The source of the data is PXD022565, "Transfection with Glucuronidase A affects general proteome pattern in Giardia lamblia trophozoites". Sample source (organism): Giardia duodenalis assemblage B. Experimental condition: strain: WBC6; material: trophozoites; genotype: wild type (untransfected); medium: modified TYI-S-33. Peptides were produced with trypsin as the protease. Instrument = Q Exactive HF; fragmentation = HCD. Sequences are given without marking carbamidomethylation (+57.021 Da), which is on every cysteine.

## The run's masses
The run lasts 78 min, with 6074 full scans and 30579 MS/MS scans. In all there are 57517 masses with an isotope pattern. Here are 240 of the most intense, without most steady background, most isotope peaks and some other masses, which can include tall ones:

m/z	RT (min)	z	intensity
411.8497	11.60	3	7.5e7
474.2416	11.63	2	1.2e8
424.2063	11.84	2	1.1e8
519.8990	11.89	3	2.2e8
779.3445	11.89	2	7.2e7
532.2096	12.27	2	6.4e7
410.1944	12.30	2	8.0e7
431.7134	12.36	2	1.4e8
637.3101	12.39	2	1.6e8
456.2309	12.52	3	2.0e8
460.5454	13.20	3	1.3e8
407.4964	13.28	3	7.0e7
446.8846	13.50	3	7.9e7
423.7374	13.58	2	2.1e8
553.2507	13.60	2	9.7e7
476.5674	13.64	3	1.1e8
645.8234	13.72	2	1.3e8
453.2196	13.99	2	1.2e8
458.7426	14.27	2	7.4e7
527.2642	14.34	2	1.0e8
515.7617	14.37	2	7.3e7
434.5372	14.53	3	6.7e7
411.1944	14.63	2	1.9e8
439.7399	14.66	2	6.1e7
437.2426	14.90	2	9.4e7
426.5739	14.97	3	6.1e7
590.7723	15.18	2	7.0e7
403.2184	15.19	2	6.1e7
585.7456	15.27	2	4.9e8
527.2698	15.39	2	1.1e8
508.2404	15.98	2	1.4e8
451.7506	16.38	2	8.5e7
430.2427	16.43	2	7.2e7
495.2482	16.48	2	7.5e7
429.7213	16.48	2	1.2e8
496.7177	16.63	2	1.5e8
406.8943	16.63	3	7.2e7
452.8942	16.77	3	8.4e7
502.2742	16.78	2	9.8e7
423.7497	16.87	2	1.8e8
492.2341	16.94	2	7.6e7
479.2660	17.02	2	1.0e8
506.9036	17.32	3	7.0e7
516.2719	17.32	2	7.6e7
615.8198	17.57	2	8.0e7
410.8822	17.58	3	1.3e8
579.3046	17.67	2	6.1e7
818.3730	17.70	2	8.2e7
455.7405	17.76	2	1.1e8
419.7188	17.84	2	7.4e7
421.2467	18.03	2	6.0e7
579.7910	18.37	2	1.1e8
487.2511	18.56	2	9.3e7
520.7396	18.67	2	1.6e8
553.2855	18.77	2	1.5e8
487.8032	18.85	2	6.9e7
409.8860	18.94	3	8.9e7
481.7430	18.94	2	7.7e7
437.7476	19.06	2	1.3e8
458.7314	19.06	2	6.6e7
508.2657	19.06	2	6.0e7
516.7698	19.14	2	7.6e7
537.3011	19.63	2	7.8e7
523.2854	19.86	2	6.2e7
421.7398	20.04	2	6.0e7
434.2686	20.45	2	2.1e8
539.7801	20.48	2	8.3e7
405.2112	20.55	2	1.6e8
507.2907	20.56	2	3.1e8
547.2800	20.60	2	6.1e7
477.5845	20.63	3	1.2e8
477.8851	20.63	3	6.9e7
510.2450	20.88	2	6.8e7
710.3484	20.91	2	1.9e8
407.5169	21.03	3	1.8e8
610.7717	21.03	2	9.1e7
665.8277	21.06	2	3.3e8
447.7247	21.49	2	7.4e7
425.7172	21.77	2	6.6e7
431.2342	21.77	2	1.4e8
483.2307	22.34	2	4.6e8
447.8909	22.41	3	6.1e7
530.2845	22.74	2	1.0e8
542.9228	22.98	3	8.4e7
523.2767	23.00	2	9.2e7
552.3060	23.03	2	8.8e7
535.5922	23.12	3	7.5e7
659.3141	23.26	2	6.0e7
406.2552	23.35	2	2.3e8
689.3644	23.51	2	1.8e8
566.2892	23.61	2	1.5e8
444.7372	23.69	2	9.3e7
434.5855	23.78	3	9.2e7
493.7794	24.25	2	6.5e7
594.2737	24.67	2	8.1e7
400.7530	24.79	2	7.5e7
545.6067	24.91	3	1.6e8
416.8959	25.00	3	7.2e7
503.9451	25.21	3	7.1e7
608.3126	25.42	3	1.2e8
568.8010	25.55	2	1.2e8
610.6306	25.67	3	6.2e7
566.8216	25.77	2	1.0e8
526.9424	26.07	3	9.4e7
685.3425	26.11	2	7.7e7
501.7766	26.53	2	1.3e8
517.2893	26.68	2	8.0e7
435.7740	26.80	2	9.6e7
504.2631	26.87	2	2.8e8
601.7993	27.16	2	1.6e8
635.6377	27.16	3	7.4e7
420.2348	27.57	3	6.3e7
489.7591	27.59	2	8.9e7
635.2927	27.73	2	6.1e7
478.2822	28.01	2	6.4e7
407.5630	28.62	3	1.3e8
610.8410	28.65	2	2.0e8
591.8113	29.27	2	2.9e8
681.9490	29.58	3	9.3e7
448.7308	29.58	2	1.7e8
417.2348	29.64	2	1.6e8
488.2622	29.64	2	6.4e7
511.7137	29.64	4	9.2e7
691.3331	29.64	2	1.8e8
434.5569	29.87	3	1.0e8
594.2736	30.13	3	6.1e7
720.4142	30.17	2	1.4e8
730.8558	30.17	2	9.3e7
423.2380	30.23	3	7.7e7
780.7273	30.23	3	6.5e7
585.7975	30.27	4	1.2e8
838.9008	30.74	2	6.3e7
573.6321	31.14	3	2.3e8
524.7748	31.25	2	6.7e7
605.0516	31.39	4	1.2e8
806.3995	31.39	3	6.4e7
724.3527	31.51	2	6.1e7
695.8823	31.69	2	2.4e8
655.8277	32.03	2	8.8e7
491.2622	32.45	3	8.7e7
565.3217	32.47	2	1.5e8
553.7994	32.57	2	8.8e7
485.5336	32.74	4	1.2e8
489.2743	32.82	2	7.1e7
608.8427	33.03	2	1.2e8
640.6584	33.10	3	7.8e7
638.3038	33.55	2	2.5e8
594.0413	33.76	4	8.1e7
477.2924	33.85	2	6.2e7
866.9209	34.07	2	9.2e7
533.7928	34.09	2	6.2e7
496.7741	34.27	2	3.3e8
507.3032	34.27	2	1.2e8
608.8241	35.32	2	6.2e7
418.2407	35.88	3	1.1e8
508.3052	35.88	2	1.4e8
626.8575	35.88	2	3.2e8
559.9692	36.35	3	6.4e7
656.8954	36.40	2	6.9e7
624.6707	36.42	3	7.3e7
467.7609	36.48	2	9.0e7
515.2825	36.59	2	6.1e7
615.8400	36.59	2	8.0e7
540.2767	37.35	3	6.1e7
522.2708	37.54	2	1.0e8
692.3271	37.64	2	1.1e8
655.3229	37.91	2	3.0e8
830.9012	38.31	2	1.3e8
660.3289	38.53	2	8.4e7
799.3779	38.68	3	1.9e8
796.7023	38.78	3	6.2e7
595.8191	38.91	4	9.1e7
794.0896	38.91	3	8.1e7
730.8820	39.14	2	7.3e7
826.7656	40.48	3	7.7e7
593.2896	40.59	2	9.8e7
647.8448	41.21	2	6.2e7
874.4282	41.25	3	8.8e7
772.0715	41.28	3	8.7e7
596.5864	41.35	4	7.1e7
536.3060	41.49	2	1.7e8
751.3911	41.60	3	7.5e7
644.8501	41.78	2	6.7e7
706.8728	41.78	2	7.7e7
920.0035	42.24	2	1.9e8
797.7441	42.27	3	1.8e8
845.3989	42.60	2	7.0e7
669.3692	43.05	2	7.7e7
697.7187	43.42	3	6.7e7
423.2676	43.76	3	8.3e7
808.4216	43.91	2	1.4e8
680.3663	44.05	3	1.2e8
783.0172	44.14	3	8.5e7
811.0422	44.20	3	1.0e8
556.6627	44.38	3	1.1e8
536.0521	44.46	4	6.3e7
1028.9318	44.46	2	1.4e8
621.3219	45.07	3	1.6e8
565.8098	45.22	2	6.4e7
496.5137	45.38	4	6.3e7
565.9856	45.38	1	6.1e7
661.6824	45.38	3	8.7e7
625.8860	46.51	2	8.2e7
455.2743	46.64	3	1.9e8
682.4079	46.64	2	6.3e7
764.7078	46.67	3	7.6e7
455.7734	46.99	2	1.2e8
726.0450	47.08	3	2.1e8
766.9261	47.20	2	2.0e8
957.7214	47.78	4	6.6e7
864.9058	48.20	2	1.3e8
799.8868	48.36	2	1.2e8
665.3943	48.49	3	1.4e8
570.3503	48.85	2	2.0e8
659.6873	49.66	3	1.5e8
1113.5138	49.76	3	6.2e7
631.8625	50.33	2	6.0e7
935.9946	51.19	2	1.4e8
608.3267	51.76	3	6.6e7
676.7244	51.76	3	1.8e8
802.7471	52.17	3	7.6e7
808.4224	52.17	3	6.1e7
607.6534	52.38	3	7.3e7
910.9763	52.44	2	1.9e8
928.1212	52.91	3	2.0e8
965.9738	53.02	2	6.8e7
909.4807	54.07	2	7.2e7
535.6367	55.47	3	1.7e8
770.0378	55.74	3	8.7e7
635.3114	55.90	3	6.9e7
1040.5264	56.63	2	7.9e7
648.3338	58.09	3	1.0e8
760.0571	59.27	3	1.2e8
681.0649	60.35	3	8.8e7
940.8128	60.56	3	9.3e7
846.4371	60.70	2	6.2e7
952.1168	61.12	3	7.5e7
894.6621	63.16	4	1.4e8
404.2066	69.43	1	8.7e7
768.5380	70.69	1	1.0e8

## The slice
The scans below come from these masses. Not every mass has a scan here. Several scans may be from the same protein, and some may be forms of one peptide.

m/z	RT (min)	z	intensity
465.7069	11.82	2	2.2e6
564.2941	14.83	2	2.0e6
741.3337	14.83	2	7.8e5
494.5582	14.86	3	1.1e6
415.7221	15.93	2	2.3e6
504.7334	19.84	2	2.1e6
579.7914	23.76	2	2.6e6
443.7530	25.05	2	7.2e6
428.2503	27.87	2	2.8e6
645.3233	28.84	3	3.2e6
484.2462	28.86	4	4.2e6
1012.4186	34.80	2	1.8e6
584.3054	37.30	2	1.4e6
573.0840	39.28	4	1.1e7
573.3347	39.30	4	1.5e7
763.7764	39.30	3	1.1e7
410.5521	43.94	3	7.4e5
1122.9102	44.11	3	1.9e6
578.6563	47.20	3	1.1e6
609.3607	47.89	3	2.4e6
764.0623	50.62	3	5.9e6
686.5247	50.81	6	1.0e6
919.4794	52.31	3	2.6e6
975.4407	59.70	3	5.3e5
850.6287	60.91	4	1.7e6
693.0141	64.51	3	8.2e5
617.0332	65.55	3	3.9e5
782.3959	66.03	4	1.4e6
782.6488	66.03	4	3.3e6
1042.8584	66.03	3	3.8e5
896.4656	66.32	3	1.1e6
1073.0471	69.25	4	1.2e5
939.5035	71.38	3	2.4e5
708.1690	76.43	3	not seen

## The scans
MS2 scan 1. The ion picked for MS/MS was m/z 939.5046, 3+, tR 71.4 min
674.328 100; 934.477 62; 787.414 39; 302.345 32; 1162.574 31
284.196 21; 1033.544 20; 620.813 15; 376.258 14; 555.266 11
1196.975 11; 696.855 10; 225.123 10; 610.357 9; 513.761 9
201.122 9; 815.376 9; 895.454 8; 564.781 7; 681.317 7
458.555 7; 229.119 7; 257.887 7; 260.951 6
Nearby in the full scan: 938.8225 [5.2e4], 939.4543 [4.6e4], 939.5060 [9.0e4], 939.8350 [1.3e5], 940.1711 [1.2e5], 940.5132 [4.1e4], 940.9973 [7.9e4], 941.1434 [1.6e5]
Explained peaks: 674.328 = y5+; 787.414 = y6+; 934.477 = y7+; 1033.544 = y8+; 1162.574 = y9+; 284.196 = b3+; 610.357 = b7+; 201.122 = int(VT); 229.119 = int(EV)
Putative peptide: LAVPASAVGMEVTTTLLEVFLPICER (90%)

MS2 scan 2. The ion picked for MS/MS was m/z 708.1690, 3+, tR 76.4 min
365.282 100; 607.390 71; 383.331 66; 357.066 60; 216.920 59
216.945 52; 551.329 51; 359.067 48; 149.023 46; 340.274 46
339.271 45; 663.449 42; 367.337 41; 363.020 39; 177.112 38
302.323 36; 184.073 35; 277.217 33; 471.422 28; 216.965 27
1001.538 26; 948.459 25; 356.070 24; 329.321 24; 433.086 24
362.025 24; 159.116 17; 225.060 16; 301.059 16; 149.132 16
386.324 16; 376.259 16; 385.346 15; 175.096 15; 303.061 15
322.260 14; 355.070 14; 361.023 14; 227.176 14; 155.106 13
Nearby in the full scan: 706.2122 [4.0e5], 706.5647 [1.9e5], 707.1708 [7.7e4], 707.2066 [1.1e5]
Explained peaks: none
Putative peptide: not identified

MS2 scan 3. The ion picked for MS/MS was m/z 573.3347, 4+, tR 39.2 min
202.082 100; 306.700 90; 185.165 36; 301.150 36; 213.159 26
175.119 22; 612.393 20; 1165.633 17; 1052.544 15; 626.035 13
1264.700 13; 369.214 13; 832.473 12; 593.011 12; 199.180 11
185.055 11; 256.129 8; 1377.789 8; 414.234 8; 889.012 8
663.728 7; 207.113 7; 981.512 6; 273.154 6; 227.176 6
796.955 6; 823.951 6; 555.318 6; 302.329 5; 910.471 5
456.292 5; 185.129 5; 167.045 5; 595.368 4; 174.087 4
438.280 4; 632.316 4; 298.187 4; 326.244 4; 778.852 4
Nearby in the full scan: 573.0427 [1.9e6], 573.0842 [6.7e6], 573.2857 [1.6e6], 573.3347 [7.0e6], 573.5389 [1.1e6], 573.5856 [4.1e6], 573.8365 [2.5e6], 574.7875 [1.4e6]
Explained peaks: 175.119 = y1+; 612.393 = y5+; 306.700 = y5++; 796.955 = y14++; 832.473 = y15++; 555.318 = y15+++; 889.012 = y16++; 593.011 = y16+++; 626.035 = y17+++; 663.728 = y18+++; 202.082 = b2+; 301.150 = b3+; 414.234 = b4+; 595.368 = y5-NH3+; 298.187 = y5-NH3++; 823.951 = y15-NH3++; 185.055 = b2-NH3+; 174.087 = a2+; 273.154 = a3+; 185.129 = int(LA); 185.165 = int(VI-CO); 213.159 = int(VI); 326.244 = int(IVL); 438.280 = int(PALR)
Putative peptide: SNVIVLAATNRPNVIDPALRR with an M+1 precursor (90%)

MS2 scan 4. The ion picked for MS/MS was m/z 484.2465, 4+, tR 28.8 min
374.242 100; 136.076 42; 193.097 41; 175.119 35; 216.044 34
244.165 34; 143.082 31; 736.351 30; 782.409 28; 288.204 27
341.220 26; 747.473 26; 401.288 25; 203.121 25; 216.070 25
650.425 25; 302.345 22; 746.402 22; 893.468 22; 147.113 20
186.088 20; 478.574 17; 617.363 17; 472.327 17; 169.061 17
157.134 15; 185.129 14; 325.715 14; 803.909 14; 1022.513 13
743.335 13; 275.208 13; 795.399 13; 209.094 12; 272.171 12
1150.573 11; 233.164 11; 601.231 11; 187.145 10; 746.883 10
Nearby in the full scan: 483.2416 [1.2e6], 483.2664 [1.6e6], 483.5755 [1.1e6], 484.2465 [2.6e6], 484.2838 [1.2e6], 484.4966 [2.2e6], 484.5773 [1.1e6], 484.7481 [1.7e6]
Explained peaks: 147.113 = y1+; 275.208 = y2+; 617.363 = y5+; 746.402 = y6+; 893.468 = y7+; 1022.513 = y8+; 1150.573 = y9+; 746.883 = y12++; 803.909 = y13++; 143.082 = b2+; 795.399 = y13-NH3++
Putative peptide: AAGQNDKVQEFENDLKK (99%)

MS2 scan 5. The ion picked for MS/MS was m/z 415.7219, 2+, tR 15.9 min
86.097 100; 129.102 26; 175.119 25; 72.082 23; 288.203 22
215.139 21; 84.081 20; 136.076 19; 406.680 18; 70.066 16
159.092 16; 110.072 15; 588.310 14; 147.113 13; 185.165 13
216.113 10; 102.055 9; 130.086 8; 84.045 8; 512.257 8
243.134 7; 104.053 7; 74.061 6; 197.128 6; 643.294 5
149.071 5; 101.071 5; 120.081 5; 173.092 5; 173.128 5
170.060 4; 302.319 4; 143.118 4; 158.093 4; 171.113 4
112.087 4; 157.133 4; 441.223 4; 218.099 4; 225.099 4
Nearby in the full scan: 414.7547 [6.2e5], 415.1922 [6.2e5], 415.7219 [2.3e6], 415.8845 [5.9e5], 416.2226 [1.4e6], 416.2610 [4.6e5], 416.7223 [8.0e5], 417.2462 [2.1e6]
Explained peaks: 175.119 = y1+; 288.203 = y2+; 588.310 = y5+; 243.134 = b2+; 158.093 = y1-NH3+; 215.139 = a2+; 84.045 = imm E-H2O; 86.097 = imm L/I; 102.055 = imm E; 112.087 = imm R-NH3
Putative peptide: LENADLR (70%)

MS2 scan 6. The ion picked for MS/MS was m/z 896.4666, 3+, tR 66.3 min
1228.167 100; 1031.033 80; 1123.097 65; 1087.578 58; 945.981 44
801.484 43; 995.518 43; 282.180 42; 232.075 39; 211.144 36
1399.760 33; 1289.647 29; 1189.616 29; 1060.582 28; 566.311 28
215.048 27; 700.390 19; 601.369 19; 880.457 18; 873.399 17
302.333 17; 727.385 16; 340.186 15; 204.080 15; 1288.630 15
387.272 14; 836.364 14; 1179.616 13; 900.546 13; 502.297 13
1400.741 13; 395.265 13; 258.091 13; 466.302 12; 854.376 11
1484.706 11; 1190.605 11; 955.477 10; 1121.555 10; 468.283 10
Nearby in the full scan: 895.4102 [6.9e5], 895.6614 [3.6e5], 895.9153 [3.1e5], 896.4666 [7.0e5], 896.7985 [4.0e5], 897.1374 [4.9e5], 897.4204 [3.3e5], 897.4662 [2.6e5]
Explained peaks: 387.272 = y3+; 502.297 = y4+; 601.369 = y5+; 801.484 = y7+; 900.546 = y8+; 1060.582 = y9+; 1189.616 = y10+; 1399.760 = y12+; 700.390 = y12++; 468.283 = b5+; 727.385 = b7+; 955.477 = b9+; 1288.630 = b12+; 340.186 = int(EPI)
Putative peptide: PSALVCVVEGFEPIECVTVVDVLR (90%)

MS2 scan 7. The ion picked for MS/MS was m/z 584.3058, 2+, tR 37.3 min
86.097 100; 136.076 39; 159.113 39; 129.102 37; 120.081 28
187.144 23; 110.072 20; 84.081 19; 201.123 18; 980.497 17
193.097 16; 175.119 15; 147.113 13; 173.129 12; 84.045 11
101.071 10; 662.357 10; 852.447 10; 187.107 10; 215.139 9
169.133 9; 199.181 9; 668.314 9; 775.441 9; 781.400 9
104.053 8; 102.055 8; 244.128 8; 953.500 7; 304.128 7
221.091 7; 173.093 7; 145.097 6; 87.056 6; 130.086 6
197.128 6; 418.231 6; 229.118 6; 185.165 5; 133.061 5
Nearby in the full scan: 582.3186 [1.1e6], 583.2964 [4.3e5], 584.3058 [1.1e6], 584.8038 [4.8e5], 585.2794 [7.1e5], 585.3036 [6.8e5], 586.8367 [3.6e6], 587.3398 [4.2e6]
Explained peaks: 147.113 = y1+; 418.231 = y4+; 662.357 = y6+; 775.441 = y7+; 221.091 = b2+; 129.102 = y1-H2O+; 130.086 = y1-NH3+; 304.128 = b3-H2O+; 193.097 = a2+; 84.045 = imm E-H2O; 84.081 = imm K-NH3; 86.097 = imm L/I; 102.055 = imm E; 104.053 = imm M; 136.076 = imm Y
Putative peptide: GYTALMLAAEK (99%)
Further peaks fit a co-eluting peptide: SVGAALNMTFR (2+, m/z 583.80): 175.119 = y1+; 187.107 = b2+; 244.128 = b3+; 781.400 = y6+; 852.447 = y7+; 980.497 = y9+

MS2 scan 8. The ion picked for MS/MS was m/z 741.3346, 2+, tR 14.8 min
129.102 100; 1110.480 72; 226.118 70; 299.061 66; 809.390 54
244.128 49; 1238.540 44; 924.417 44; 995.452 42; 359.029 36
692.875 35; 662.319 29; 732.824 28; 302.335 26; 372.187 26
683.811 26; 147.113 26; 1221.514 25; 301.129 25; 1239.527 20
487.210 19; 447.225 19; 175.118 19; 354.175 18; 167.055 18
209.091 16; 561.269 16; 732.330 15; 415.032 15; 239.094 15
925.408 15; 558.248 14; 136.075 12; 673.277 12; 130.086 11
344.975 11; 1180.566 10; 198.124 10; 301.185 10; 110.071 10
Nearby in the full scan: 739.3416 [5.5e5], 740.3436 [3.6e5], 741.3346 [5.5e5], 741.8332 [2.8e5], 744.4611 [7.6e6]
Explained peaks: 175.118 = y1+; 447.225 = y4+; 561.269 = y5+; 662.319 = y6+; 809.390 = y7+; 924.417 = y8+; 995.452 = y9+; 1110.480 = y10+; 1238.540 = y11+; 683.811 = y12++; 244.128 = b2+; 372.187 = b3+; 487.210 = b4+; 558.248 = b5+; 673.277 = b6+; 1221.514 = y11-NH3+; 226.118 = b2-H2O+; 354.175 = b3-H2O+; 732.330 = prec-H2O++; 732.824 = prec-NH3++
Putative peptide: DKQDADFTNSANR (99%)

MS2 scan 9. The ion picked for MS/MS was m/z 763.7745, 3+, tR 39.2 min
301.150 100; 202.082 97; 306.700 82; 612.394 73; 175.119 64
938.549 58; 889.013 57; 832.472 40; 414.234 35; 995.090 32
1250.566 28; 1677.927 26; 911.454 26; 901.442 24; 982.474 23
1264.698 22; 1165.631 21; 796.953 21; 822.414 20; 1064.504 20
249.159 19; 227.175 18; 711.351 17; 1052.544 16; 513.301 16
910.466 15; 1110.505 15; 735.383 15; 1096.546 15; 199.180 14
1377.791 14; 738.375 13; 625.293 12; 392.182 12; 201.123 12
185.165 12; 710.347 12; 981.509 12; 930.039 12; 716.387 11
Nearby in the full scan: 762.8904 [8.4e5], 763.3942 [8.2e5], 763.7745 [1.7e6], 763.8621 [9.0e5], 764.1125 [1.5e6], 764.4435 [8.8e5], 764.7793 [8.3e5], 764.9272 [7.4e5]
Explained peaks: 175.119 = y1+; 612.394 = y5+; 306.700 = y5++; 796.953 = y14++; 832.472 = y15++; 889.013 = y16++; 938.549 = y17++; 995.090 = y18++; 202.082 = b2+; 301.150 = b3+; 414.234 = b4+; 513.301 = b5+; 1677.927 = b16+; 930.039 = y17-NH3++
Putative peptide: SNVIVLAATNRPNVIDPALRR (90%)

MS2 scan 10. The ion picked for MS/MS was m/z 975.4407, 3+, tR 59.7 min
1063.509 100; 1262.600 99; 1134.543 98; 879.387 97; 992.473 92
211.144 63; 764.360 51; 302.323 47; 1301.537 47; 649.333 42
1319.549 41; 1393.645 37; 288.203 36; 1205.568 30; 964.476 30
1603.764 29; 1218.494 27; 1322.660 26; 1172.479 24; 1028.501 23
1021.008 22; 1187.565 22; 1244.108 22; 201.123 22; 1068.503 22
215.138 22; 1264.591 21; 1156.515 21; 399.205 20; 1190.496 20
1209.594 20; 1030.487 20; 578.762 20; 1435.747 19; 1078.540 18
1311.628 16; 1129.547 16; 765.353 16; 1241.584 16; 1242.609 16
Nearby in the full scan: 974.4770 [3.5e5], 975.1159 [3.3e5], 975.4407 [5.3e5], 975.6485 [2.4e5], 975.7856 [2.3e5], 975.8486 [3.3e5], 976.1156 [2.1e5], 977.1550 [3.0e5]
Explained peaks: 288.203 = y2+; 649.333 = y5+; 764.360 = y6+; 879.387 = y7+; 992.473 = y8+; 1063.509 = y9+; 1134.543 = y10+; 1262.600 = y12+; 1393.645 = y13+; 1218.494 = b10+; 1319.549 = b11+; 1187.565 = y11-H2O+; 1301.537 = b11-H2O+; 1190.496 = a10+; 211.144 = int(PL); 399.205 = int(PLMG)
Putative peptide: ENGFHQFDGWTPLMGAAAIDDMTELR with an M+2 precursor (98%)

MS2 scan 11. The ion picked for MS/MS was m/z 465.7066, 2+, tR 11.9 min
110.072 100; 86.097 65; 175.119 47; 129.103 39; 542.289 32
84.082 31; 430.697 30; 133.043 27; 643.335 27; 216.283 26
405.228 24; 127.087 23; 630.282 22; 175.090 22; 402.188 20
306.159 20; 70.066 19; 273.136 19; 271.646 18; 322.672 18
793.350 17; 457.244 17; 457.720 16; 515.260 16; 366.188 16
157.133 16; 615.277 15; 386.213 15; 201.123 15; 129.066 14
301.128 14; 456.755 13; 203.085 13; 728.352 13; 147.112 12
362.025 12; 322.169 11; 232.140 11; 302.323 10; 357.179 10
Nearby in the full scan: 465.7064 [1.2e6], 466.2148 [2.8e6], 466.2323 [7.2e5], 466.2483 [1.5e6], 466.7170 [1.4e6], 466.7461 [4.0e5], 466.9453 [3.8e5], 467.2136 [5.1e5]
Explained peaks: 175.119 = y1+; 386.213 = y3+; 515.260 = y4+; 630.282 = y5+; 793.350 = y6+; 301.128 = b2+; 273.136 = a2+; 70.066 = imm P; 110.072 = imm H
Putative peptide: HYDEPNR (99%)

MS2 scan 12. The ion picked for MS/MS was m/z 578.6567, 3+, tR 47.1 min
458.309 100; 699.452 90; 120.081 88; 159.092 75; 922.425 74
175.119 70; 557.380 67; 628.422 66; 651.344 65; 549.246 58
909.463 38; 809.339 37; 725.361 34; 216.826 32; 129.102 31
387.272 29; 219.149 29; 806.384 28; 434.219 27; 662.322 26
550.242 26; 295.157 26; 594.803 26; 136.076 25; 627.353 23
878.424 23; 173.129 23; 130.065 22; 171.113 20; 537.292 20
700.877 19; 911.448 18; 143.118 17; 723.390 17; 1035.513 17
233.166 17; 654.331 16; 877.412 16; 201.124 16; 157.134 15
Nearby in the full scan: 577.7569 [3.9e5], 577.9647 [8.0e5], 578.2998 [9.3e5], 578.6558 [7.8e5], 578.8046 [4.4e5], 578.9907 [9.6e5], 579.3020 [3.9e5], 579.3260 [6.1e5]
Explained peaks: 175.119 = y1+; 387.272 = y3+; 458.309 = y4+; 557.380 = y5+; 699.452 = y7+; 809.339 = b7+; 922.425 = b8+; 1035.513 = b9+
Putative peptide: GEIHQEDLLAAVAVIR (99%)

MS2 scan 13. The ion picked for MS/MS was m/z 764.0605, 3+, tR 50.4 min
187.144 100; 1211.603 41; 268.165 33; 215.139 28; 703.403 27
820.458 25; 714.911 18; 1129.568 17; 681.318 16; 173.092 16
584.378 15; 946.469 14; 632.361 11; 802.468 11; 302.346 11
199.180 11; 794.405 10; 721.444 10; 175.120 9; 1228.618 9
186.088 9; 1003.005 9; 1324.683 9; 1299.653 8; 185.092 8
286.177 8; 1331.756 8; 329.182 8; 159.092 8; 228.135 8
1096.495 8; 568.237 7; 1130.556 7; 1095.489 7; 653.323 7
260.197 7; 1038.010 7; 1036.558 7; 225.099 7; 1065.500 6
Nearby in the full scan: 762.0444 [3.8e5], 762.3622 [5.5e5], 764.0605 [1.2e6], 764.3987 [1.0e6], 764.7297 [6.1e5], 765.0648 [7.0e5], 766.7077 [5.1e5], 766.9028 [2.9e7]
Explained peaks: 260.197 = y2+; 187.144 = y3++; 584.378 = y5+; 721.444 = y6+; 1211.603 = y10+; 1324.683 = y11+; 946.469 = y16++; 1003.005 = y17++; 173.092 = b2+; 286.177 = b3+; 268.165 = b3-H2O+; 215.139 = int(TL); 225.099 = int(SH); 228.135 = int(NL)
Putative peptide: ATLLDDLSHLPDYDHPNLIK (90%)

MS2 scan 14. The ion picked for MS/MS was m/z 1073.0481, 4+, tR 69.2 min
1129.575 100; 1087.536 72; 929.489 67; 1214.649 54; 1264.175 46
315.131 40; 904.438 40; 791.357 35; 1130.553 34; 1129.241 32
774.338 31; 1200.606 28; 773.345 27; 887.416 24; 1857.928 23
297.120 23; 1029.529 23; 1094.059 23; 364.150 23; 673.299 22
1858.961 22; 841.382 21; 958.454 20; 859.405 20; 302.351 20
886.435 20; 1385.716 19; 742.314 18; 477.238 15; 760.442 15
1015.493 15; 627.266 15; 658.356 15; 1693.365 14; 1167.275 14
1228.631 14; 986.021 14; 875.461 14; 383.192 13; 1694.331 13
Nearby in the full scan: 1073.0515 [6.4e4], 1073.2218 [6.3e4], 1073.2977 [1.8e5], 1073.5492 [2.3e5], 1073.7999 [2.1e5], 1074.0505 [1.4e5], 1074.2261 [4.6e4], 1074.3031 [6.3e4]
Explained peaks: 760.442 = y7+; 875.461 = y8+; 1087.536 = y10+; 1200.606 = y11+; 1385.716 = y13+; 929.489 = y17++; 986.021 = y18++; 1029.529 = y19++; 1094.059 = y20++; 1129.575 = y21++; 1214.649 = y23++; 1264.175 = y24++; 1693.365 = y32++; 1129.241 = y32+++; 315.131 = b3+; 791.357 = b7+; 904.438 = b8+; 297.120 = b3-H2O+; 627.266 = b6-NH3+; 773.345 = b7-H2O+; 774.338 = b7-NH3+; 886.435 = b8-H2O+; 887.416 = b8-NH3+; 364.150 = int(SEF); 658.356 = int(PDIFGK)
Putative peptide: ENALSEFIPTSSWNSVVGLAESIPDIFGKLPDDIEGSAKR (90%)

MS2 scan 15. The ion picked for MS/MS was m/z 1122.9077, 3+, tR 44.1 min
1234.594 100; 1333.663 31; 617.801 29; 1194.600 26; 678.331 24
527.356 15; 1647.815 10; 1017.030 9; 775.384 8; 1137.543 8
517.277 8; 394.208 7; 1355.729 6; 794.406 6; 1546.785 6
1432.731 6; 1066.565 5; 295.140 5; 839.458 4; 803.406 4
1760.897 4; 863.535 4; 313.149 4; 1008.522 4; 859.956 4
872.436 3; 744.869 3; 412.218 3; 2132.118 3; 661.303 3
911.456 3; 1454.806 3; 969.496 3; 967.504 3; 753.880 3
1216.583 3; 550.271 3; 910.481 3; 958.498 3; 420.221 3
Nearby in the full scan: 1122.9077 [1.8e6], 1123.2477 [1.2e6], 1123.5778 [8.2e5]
Explained peaks: 911.456 = y7+; 1137.543 = y9+; 1234.594 = y10+; 617.801 = y10++; 1333.663 = y11+; 1432.731 = y12+; 1546.785 = y13+; 1647.815 = y14+; 1760.897 = y15+; 550.271 = b5+; 678.331 = b6+; 775.384 = b7+; 872.436 = b8+; 969.496 = b9+; 1194.600 = b11+; 753.880 = b14++; 803.406 = b15++; 859.956 = b16++; 910.481 = b17++; 967.504 = b18++; 1017.030 = b19++; 2132.118 = b20+; 1066.565 = b20++; 1216.583 = y10-H2O+; 661.303 = b6-NH3+; 744.869 = b14-H2O++; 794.406 = b15-H2O++; 958.498 = b18-H2O++; 1008.522 = b19-NH3++; 295.140 = int(PQS-H2O); 313.149 = int(PQS); 412.218 = int(PQSV); 420.221 = int(QPPP); 517.277 = int(PPPPQ)
Putative peptide: NALHNQPPPPQPQSVITNVVPPETTYELER with an M+1 precursor (99%)

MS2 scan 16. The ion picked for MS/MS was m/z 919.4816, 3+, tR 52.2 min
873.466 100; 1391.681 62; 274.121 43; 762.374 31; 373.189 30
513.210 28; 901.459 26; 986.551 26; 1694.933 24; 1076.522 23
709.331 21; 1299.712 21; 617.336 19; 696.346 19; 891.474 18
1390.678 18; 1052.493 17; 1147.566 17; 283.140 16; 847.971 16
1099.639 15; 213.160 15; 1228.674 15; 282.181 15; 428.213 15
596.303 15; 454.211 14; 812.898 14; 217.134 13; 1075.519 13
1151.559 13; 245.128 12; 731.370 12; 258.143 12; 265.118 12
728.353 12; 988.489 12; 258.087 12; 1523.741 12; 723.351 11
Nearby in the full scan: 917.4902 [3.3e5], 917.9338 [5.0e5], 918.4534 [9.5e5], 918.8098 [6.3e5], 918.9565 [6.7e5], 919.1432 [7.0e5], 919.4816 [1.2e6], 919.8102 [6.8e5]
Explained peaks: 873.466 = y8+; 986.551 = y9+; 1099.639 = y10+; 1228.674 = y11+; 1299.712 = y12+; 1694.933 = y16+; 847.971 = y16++; 274.121 = b2+; 373.189 = b3+; 258.143 = y2-H2O+; 283.140 = int(PAN); 428.213 = int(NLAE); 596.303 = int(PANLAE)
Putative peptide: LCVANTSWQPANLAEIIPEATKAEK with an M+2 precursor (90%)

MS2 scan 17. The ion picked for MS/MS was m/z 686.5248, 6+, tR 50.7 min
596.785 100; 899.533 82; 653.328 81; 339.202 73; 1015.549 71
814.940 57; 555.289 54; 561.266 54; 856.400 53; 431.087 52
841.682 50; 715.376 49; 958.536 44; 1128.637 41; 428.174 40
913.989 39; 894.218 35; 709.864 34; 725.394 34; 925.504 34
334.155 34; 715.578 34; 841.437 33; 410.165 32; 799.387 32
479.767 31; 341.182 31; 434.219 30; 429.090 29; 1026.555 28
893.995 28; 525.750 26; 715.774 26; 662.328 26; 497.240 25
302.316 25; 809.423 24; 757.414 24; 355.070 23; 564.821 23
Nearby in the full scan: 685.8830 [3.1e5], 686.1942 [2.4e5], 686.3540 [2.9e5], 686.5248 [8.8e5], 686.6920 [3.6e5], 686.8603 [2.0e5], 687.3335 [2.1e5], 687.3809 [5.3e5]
Explained peaks: 434.219 = y3+; 662.328 = y5+; 799.387 = y6+; 856.400 = y7+; 497.240 = y8++; 525.750 = y9++; 561.266 = y10++; 596.785 = y11++; 653.328 = y12++; 709.864 = y13++; 814.940 = y15++; 913.989 = y17++; 1026.555 = y19++; 757.414 = y21+++; 428.174 = b4+; 410.165 = b4-H2O+; 339.202 = int(PQI)
Putative peptide: DSPQIPIEGQIHFGWHAFPKPTPLILAAGHGHLDCVR with an M+2 precursor (90%)

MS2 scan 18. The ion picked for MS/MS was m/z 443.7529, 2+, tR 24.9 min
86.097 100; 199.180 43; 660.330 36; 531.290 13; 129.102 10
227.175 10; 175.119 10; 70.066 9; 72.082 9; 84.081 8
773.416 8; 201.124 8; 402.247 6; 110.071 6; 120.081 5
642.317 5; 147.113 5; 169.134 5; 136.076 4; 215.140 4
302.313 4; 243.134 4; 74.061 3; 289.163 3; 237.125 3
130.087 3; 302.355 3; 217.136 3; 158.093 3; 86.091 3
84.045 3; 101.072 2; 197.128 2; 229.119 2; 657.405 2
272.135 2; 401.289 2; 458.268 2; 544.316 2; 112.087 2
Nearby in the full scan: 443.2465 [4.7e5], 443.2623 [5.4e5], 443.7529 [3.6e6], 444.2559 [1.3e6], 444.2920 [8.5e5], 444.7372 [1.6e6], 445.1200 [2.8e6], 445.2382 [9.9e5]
Explained peaks: 175.119 = y1+; 289.163 = y2+; 402.247 = y3+; 531.290 = y4+; 660.330 = y5+; 773.416 = y6+; 227.175 = b2+; 158.093 = y1-NH3+; 272.135 = y2-NH3+; 642.317 = y5-H2O+; 199.180 = a2+; 215.140 = int(LE-CO); 243.134 = int(LE); 84.045 = imm E-H2O; 86.097 = imm L/I; 112.087 = imm R-NH3
Putative peptide: LLEELNR (99%)

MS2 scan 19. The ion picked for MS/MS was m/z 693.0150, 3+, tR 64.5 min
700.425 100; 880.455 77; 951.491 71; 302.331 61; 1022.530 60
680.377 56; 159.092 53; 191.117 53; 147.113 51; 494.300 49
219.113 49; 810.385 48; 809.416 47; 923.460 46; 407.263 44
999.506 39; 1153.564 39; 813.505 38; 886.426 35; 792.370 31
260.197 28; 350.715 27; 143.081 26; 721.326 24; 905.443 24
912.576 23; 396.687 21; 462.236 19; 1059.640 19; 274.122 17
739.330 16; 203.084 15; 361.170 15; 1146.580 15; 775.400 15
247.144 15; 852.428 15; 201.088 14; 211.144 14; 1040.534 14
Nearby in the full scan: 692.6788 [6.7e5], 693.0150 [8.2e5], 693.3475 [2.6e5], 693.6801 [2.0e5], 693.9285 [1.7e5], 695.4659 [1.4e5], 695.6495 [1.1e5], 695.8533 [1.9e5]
Explained peaks: 147.113 = y1+; 260.197 = y2+; 407.263 = y3+; 494.300 = y4+; 680.377 = y5+; 809.416 = y6+; 880.455 = y7+; 951.491 = y8+; 1022.530 = y9+; 1153.564 = y10+; 219.113 = b2+; 739.330 = b8+; 810.385 = b9+; 923.460 = b10+; 721.326 = b8-H2O+; 792.370 = b9-H2O+; 905.443 = b10-H2O+; 191.117 = a2+; 143.081 = int(AA); 201.088 = int(AE); 203.084 = int(MA); 274.122 = int(MAA); 159.092 = imm W
Putative peptide: FAAGAGYTALMAAAEWSFIK with an M+1 precursor (99%)

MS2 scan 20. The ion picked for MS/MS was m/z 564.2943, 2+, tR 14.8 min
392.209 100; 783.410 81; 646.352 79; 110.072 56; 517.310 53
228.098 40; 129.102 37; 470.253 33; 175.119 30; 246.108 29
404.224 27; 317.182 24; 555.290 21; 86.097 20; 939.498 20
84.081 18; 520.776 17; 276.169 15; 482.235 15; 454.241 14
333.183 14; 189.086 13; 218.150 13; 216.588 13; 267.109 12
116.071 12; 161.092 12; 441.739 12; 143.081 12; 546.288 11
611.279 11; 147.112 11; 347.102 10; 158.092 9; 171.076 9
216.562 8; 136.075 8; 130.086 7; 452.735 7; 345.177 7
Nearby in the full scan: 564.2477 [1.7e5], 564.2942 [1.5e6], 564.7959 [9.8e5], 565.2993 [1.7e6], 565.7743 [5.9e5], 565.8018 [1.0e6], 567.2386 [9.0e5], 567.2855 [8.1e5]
Explained peaks: 147.112 = y1+; 517.310 = y4+; 646.352 = y5+; 482.235 = b4+; 611.279 = b5+; 129.102 = y1-H2O+; 130.086 = y1-NH3+; 454.241 = a4+; 555.290 = prec-H2O++; 345.177 = int(SKE); 84.081 = imm K-NH3; 110.072 = imm H
Putative peptide: HSKEEVRDK (90%)

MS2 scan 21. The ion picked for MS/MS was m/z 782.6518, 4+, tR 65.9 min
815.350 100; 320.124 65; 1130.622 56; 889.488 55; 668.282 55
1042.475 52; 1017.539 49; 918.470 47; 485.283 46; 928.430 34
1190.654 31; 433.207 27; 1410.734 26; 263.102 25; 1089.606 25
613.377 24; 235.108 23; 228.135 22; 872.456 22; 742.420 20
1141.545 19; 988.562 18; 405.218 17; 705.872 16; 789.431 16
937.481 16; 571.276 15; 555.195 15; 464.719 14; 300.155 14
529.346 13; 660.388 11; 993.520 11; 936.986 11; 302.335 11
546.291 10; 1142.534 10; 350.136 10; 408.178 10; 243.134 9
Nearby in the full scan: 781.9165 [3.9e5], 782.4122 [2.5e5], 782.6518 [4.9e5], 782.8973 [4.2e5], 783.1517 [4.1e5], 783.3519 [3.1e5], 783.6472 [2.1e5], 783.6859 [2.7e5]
Explained peaks: 485.283 = y5+; 613.377 = y6+; 742.420 = y7+; 889.488 = y8+; 988.562 = y9+; 1089.606 = y10+; 1190.654 = y11+; 1410.734 = y13+; 705.872 = y13++; 872.456 = y16++; 936.986 = y17++; 993.520 = y18++; 555.195 = b5+; 668.282 = b6+; 815.350 = b7+; 408.178 = b7++; 928.430 = b8+; 464.719 = b8++; 1042.475 = b9+; 1141.545 = b10+; 571.276 = b10++; 228.135 = int(IN); 243.134 = int(LE); 300.155 = int(ADI); 350.136 = int(EGY); 937.481 = y17++ isotope
Putative peptide: HACADIFINVLEGYLGYTTVFEKPAAAR with an M+1 precursor (99%)

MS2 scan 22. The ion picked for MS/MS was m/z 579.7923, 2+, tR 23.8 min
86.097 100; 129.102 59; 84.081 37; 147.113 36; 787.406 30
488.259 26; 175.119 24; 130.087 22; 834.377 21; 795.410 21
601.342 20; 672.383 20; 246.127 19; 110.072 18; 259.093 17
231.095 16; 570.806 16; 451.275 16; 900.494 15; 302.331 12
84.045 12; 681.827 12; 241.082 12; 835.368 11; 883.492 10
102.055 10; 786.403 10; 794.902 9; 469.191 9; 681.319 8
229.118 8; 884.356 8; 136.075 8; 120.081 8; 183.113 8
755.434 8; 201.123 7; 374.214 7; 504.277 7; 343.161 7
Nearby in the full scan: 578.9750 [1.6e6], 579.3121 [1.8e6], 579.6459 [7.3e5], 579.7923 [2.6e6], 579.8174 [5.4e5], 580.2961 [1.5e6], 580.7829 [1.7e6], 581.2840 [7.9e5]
Explained peaks: 175.119 = y1+; 374.214 = y3+; 488.259 = y4+; 601.342 = y5+; 672.383 = y6+; 787.406 = y7+; 900.494 = y8+; 259.093 = b2+; 241.082 = b2-H2O+; 469.191 = b4-H2O+; 102.055 = a1+; 231.095 = a2+; 201.123 = int(LD-CO); 229.118 = int(LD); 84.045 = imm E-H2O; 86.097 = imm L/I
Putative peptide: EELDALNAQR (99%)

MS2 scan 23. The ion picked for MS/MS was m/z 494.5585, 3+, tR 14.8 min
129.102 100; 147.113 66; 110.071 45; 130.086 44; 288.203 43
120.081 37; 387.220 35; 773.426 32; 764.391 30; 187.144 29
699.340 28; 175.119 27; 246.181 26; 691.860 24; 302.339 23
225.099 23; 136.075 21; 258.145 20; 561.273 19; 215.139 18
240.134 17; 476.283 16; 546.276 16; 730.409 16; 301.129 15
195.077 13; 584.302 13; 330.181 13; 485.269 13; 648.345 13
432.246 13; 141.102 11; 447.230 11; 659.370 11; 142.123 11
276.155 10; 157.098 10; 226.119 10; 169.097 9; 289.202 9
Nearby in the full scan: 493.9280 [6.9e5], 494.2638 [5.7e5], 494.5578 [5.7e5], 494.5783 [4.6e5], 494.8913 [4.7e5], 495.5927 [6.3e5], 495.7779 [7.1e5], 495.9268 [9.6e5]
The same neutral mass as scan 8, in a different charge state and at about the same time. Shared peaks include that scan's y1+, y4+ and y5+.
Explained peaks: 175.119 = y1+; 447.230 = y4+; 561.273 = y5+; 226.119 = b2-H2O+; 120.081 = imm F
Putative peptide: DKQDADFTNSANR (90%)

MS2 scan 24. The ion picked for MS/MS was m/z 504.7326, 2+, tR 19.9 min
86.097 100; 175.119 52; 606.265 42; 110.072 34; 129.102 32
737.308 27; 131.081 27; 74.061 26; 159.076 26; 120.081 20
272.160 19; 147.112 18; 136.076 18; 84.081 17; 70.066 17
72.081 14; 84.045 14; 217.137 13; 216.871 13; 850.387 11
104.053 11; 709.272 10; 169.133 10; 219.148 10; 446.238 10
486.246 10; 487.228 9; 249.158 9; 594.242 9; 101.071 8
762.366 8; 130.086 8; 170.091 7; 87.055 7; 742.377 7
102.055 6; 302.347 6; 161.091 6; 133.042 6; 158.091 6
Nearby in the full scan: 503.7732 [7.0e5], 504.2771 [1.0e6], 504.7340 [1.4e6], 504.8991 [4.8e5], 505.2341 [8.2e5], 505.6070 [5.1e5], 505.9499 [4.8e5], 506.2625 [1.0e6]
Explained peaks: 175.119 = y1+; 446.238 = y4+; 606.265 = y5+; 737.308 = y6+; 850.387 = y7+; 159.076 = b2+; 272.160 = b3+; 158.091 = y1-NH3+; 131.081 = a2+; 84.045 = imm E-H2O; 86.097 = imm L/I; 102.055 = imm E; 104.053 = imm M; 133.042 = imm C(cam)
Putative peptide: SALMCAAER (99%)

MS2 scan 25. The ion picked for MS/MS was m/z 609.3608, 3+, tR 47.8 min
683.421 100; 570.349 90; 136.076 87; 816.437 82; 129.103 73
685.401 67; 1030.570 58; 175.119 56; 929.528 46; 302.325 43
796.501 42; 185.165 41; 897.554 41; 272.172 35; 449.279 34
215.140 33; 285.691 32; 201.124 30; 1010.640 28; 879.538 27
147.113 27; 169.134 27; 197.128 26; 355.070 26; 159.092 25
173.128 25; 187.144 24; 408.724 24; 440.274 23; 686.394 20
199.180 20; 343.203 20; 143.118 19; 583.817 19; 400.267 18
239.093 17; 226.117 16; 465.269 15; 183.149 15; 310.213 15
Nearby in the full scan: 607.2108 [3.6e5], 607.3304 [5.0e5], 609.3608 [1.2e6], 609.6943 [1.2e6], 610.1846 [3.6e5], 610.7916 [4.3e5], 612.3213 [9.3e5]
Explained peaks: 175.119 = y1+; 272.172 = y2+; 400.267 = y3+; 285.691 = y5++; 685.401 = y6+; 343.203 = y6++; 816.437 = y7+; 408.724 = y7++; 929.528 = y8+; 465.269 = y8++; 1030.570 = y9+; 683.421 = b6+; 796.501 = b7+; 897.554 = b8+; 449.279 = b8++; 1010.640 = b9+; 879.538 = b8-H2O+; 440.274 = b8-H2O++; 187.144 = int(LT-CO); 197.128 = int(LT-H2O); 215.140 = int(LT)
Putative peptide: RVVSQLLTLMDGIKPR (99%)

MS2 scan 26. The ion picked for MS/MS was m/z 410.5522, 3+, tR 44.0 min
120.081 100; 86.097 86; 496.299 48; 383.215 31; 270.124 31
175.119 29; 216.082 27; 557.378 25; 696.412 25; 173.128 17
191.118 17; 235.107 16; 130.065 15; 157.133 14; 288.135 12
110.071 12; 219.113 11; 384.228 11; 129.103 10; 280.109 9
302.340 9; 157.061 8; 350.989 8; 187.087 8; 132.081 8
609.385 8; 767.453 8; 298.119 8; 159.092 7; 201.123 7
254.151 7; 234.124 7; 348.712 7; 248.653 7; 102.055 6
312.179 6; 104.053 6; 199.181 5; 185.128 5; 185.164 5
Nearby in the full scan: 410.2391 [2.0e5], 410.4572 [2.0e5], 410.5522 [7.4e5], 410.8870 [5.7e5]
Explained peaks: 175.119 = y1+; 312.179 = y2+; 383.215 = y3+; 496.299 = y4+; 248.653 = y4++; 609.385 = y5+; 696.412 = y6+; 348.712 = y6++; 767.453 = y7+; 384.228 = y7++; 298.119 = b2-H2O+; 102.055 = a1+; 288.135 = a2+; 157.133 = int(LA-CO); 173.128 = int(SI-CO); 185.128 = int(LA); 191.118 = int(FA-CO); 201.123 = int(SI); 219.113 = int(FA); 86.097 = imm L/I; 110.071 = imm H; 120.081 = imm F; 159.092 = imm W
Putative peptide: EWFASILAHR (99%)

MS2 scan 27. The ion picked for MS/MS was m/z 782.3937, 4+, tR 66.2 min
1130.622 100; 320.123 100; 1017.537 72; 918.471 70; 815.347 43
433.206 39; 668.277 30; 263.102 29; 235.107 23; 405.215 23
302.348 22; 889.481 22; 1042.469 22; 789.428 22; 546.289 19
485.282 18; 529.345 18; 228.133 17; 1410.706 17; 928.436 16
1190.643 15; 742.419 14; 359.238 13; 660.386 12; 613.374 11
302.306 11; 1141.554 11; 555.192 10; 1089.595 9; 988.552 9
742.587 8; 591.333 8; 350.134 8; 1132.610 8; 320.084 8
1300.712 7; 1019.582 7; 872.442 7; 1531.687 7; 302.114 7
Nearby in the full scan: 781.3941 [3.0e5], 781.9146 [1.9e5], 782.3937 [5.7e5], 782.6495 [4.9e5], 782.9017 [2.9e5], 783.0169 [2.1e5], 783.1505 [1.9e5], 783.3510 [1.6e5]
Explained peaks: 485.282 = y5+; 613.374 = y6+; 742.419 = y7+; 889.481 = y8+; 988.552 = y9+; 1089.595 = y10+; 1190.643 = y11+; 1410.706 = y13+; 872.442 = y16++; 555.192 = b5+; 668.277 = b6+; 815.347 = b7+; 928.436 = b8+; 1042.469 = b9+; 1141.554 = b10+; 350.134 = int(EGY)
Putative peptide: HACADIFINVLEGYLGYTTVFEKPAAAR (90%)
Further peaks fit a co-eluting peptide: DFGILVEEMGLALR (2+, m/z 781.92): 263.102 = b2+; 320.123 = b3+; 359.238 = y3+; 433.206 = b4+; 529.345 = y5+; 546.289 = b5+; 660.386 = y6+; 789.428 = y7+; 918.471 = y8+; 1017.537 = y9+; 1130.622 = y10+; 1300.712 = y12+

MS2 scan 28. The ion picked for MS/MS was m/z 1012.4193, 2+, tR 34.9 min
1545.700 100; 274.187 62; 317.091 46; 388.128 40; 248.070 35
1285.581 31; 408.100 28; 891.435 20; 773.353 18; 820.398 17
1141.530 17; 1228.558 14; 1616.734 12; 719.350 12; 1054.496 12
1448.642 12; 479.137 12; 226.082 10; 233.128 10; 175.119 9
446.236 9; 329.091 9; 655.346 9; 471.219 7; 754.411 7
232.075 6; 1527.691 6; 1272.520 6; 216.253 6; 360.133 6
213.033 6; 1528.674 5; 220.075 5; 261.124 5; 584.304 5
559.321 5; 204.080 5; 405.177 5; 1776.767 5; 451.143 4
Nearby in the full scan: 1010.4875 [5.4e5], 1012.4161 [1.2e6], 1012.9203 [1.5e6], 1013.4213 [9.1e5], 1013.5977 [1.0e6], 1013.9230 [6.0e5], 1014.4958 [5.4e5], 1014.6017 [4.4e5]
Explained peaks: 175.119 = y1+; 274.187 = y2+; 446.236 = y4+; 559.321 = y5+; 719.350 = y6+; 820.398 = y7+; 891.435 = y8+; 1054.496 = y9+; 1141.530 = y10+; 1228.558 = y11+; 1285.581 = y12+; 1448.642 = y13+; 1545.700 = y14+; 773.353 = y14++; 1616.734 = y15+; 1776.767 = y16+; 248.070 = b2+; 408.100 = b3+; 479.137 = b4+; 1527.691 = y14-H2O+; 1528.674 = y14-NH3+; 220.075 = a2+; 451.143 = a4+; 204.080 = int(CA-CO); 232.075 = int(CA); 233.128 = int(PY-CO); 261.124 = int(PY); 405.177 = int(PYGS)
Putative peptide: SCCAPYGSSYATCLGDVR (99%)

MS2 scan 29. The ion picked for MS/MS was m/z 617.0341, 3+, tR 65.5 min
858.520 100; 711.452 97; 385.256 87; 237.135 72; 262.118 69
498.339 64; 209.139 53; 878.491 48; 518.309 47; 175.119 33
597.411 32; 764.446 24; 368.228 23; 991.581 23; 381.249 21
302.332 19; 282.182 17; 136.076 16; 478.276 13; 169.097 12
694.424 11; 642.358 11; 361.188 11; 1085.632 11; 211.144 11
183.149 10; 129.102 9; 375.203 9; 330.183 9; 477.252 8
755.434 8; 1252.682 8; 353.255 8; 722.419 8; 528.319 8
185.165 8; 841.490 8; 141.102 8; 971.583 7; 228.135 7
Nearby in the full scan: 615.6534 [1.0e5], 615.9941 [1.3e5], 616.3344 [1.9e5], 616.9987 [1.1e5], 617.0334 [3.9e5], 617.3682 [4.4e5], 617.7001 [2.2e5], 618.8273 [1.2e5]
Explained peaks: 175.119 = y1+; 385.256 = y3+; 498.339 = y4+; 597.411 = y5+; 711.452 = y6+; 858.520 = y7+; 237.135 = b2+; 518.309 = b5+; 764.446 = b7+; 878.491 = b8+; 991.581 = b9+; 1252.682 = b11+; 368.228 = y3-NH3+; 694.424 = y6-NH3+; 841.490 = y7-NH3+; 209.139 = a2+; 141.102 = int(PA-CO); 169.097 = int(PA); 183.149 = int(IP-CO); 211.144 = int(IP); 228.135 = int(NL); 262.118 = int(FN); 282.182 = int(PAL); 361.188 = int(VFN); 375.203 = int(FNL); 381.249 = int(VPAL); 528.319 = int(PALVF); 642.358 = int(PALVFN)
Putative peptide: HVPALVFNLFNVIPIR (99%)

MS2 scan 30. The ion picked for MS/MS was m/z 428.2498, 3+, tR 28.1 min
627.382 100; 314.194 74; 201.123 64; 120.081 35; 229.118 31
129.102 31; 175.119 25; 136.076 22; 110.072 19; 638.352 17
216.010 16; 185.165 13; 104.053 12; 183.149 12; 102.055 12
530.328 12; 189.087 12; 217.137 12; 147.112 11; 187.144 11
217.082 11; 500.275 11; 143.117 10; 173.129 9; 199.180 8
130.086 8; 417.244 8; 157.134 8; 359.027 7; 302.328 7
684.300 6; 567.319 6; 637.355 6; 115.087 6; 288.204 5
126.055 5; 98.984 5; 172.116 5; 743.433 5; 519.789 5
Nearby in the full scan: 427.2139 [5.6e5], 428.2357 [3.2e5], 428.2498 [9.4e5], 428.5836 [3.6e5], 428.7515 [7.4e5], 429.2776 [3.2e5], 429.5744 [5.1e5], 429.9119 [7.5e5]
Explained peaks: none
Putative peptide: no confident match

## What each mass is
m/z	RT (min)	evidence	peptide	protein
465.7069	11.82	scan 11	HYDEPNR	-
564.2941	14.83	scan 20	HSKEEVRDK	-
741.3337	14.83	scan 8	DKQDADFTNSANR	-
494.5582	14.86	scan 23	DKQDADFTNSANR	-
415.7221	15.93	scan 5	LENADLR (uncertain)	Protein 21.1 (A0A132P0H8), if the peptide is right
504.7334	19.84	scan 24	SALMCAAER	Protein 21.1 (A0A132P0H8)
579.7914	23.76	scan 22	EELDALNAQR	-
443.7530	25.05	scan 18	LLEELNR	-
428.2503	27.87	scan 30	unknown	-
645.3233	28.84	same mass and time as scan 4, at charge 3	AAGQNDKVQEFENDLKK	-
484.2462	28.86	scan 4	AAGQNDKVQEFENDLKK	-
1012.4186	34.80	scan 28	SCCAPYGSSYATCLGDVR	-
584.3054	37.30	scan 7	GYTALMLAAEK	Protein 21.1 (A0A132P0H8)
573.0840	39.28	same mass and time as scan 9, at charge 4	SNVIVLAATNRPNVIDPALRR	-
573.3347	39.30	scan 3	SNVIVLAATNRPNVIDPALRR with an M+1 precursor	-
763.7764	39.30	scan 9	SNVIVLAATNRPNVIDPALRR	-
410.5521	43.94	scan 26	EWFASILAHR	Protein 21.1 (A0A132P0H8)
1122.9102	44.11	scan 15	NALHNQPPPPQPQSVITNVVPPETTYELER with an M+1 precursor	Protein 21.1 (A0A132P0H8)
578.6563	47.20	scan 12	GEIHQEDLLAAVAVIR	-
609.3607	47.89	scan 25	RVVSQLLTLMDGIKPR	-
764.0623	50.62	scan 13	ATLLDDLSHLPDYDHPNLIK	-
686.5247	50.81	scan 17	DSPQIPIEGQIHFGWHAFPKPTPLILAAGHGHLDCVR with an M+2 precursor	-
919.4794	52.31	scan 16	LCVANTSWQPANLAEIIPEATKAEK with an M+2 precursor	-
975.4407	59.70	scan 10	ENGFHQFDGWTPLMGAAAIDDMTELR with an M+2 precursor	Protein 21.1 (A0A132P0H8)
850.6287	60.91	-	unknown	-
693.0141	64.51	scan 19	FAAGAGYTALMAAAEWSFIK with an M+1 precursor	Protein 21.1 (A0A132P0H8)
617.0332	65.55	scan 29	HVPALVFNLFNVIPIR	-
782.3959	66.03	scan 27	HACADIFINVLEGYLGYTTVFEKPAAAR	-
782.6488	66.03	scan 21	HACADIFINVLEGYLGYTTVFEKPAAAR with an M+1 precursor	-
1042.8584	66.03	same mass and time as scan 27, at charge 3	HACADIFINVLEGYLGYTTVFEKPAAAR	-
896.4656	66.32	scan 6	PSALVCVVEGFEPIECVTVVDVLR	-
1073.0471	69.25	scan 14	ENALSEFIPTSSWNSVVGLAESIPDIFGKLPDDIEGSAKR	-
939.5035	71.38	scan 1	LAVPASAVGMEVTTTLLEVFLPICER	-
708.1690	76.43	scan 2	unknown	-

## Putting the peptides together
- Scans 7, 10, 15, 19, 24 and 26: 6 peptides of Protein 21.1 (QR46_0149, A0A132P0H8). These scans cover residues 32-41, 803-832, 995-1003, 1109-1134, 1179-1189 and 1407-1426 of its 1464 residues. Scan 5 may belong here too.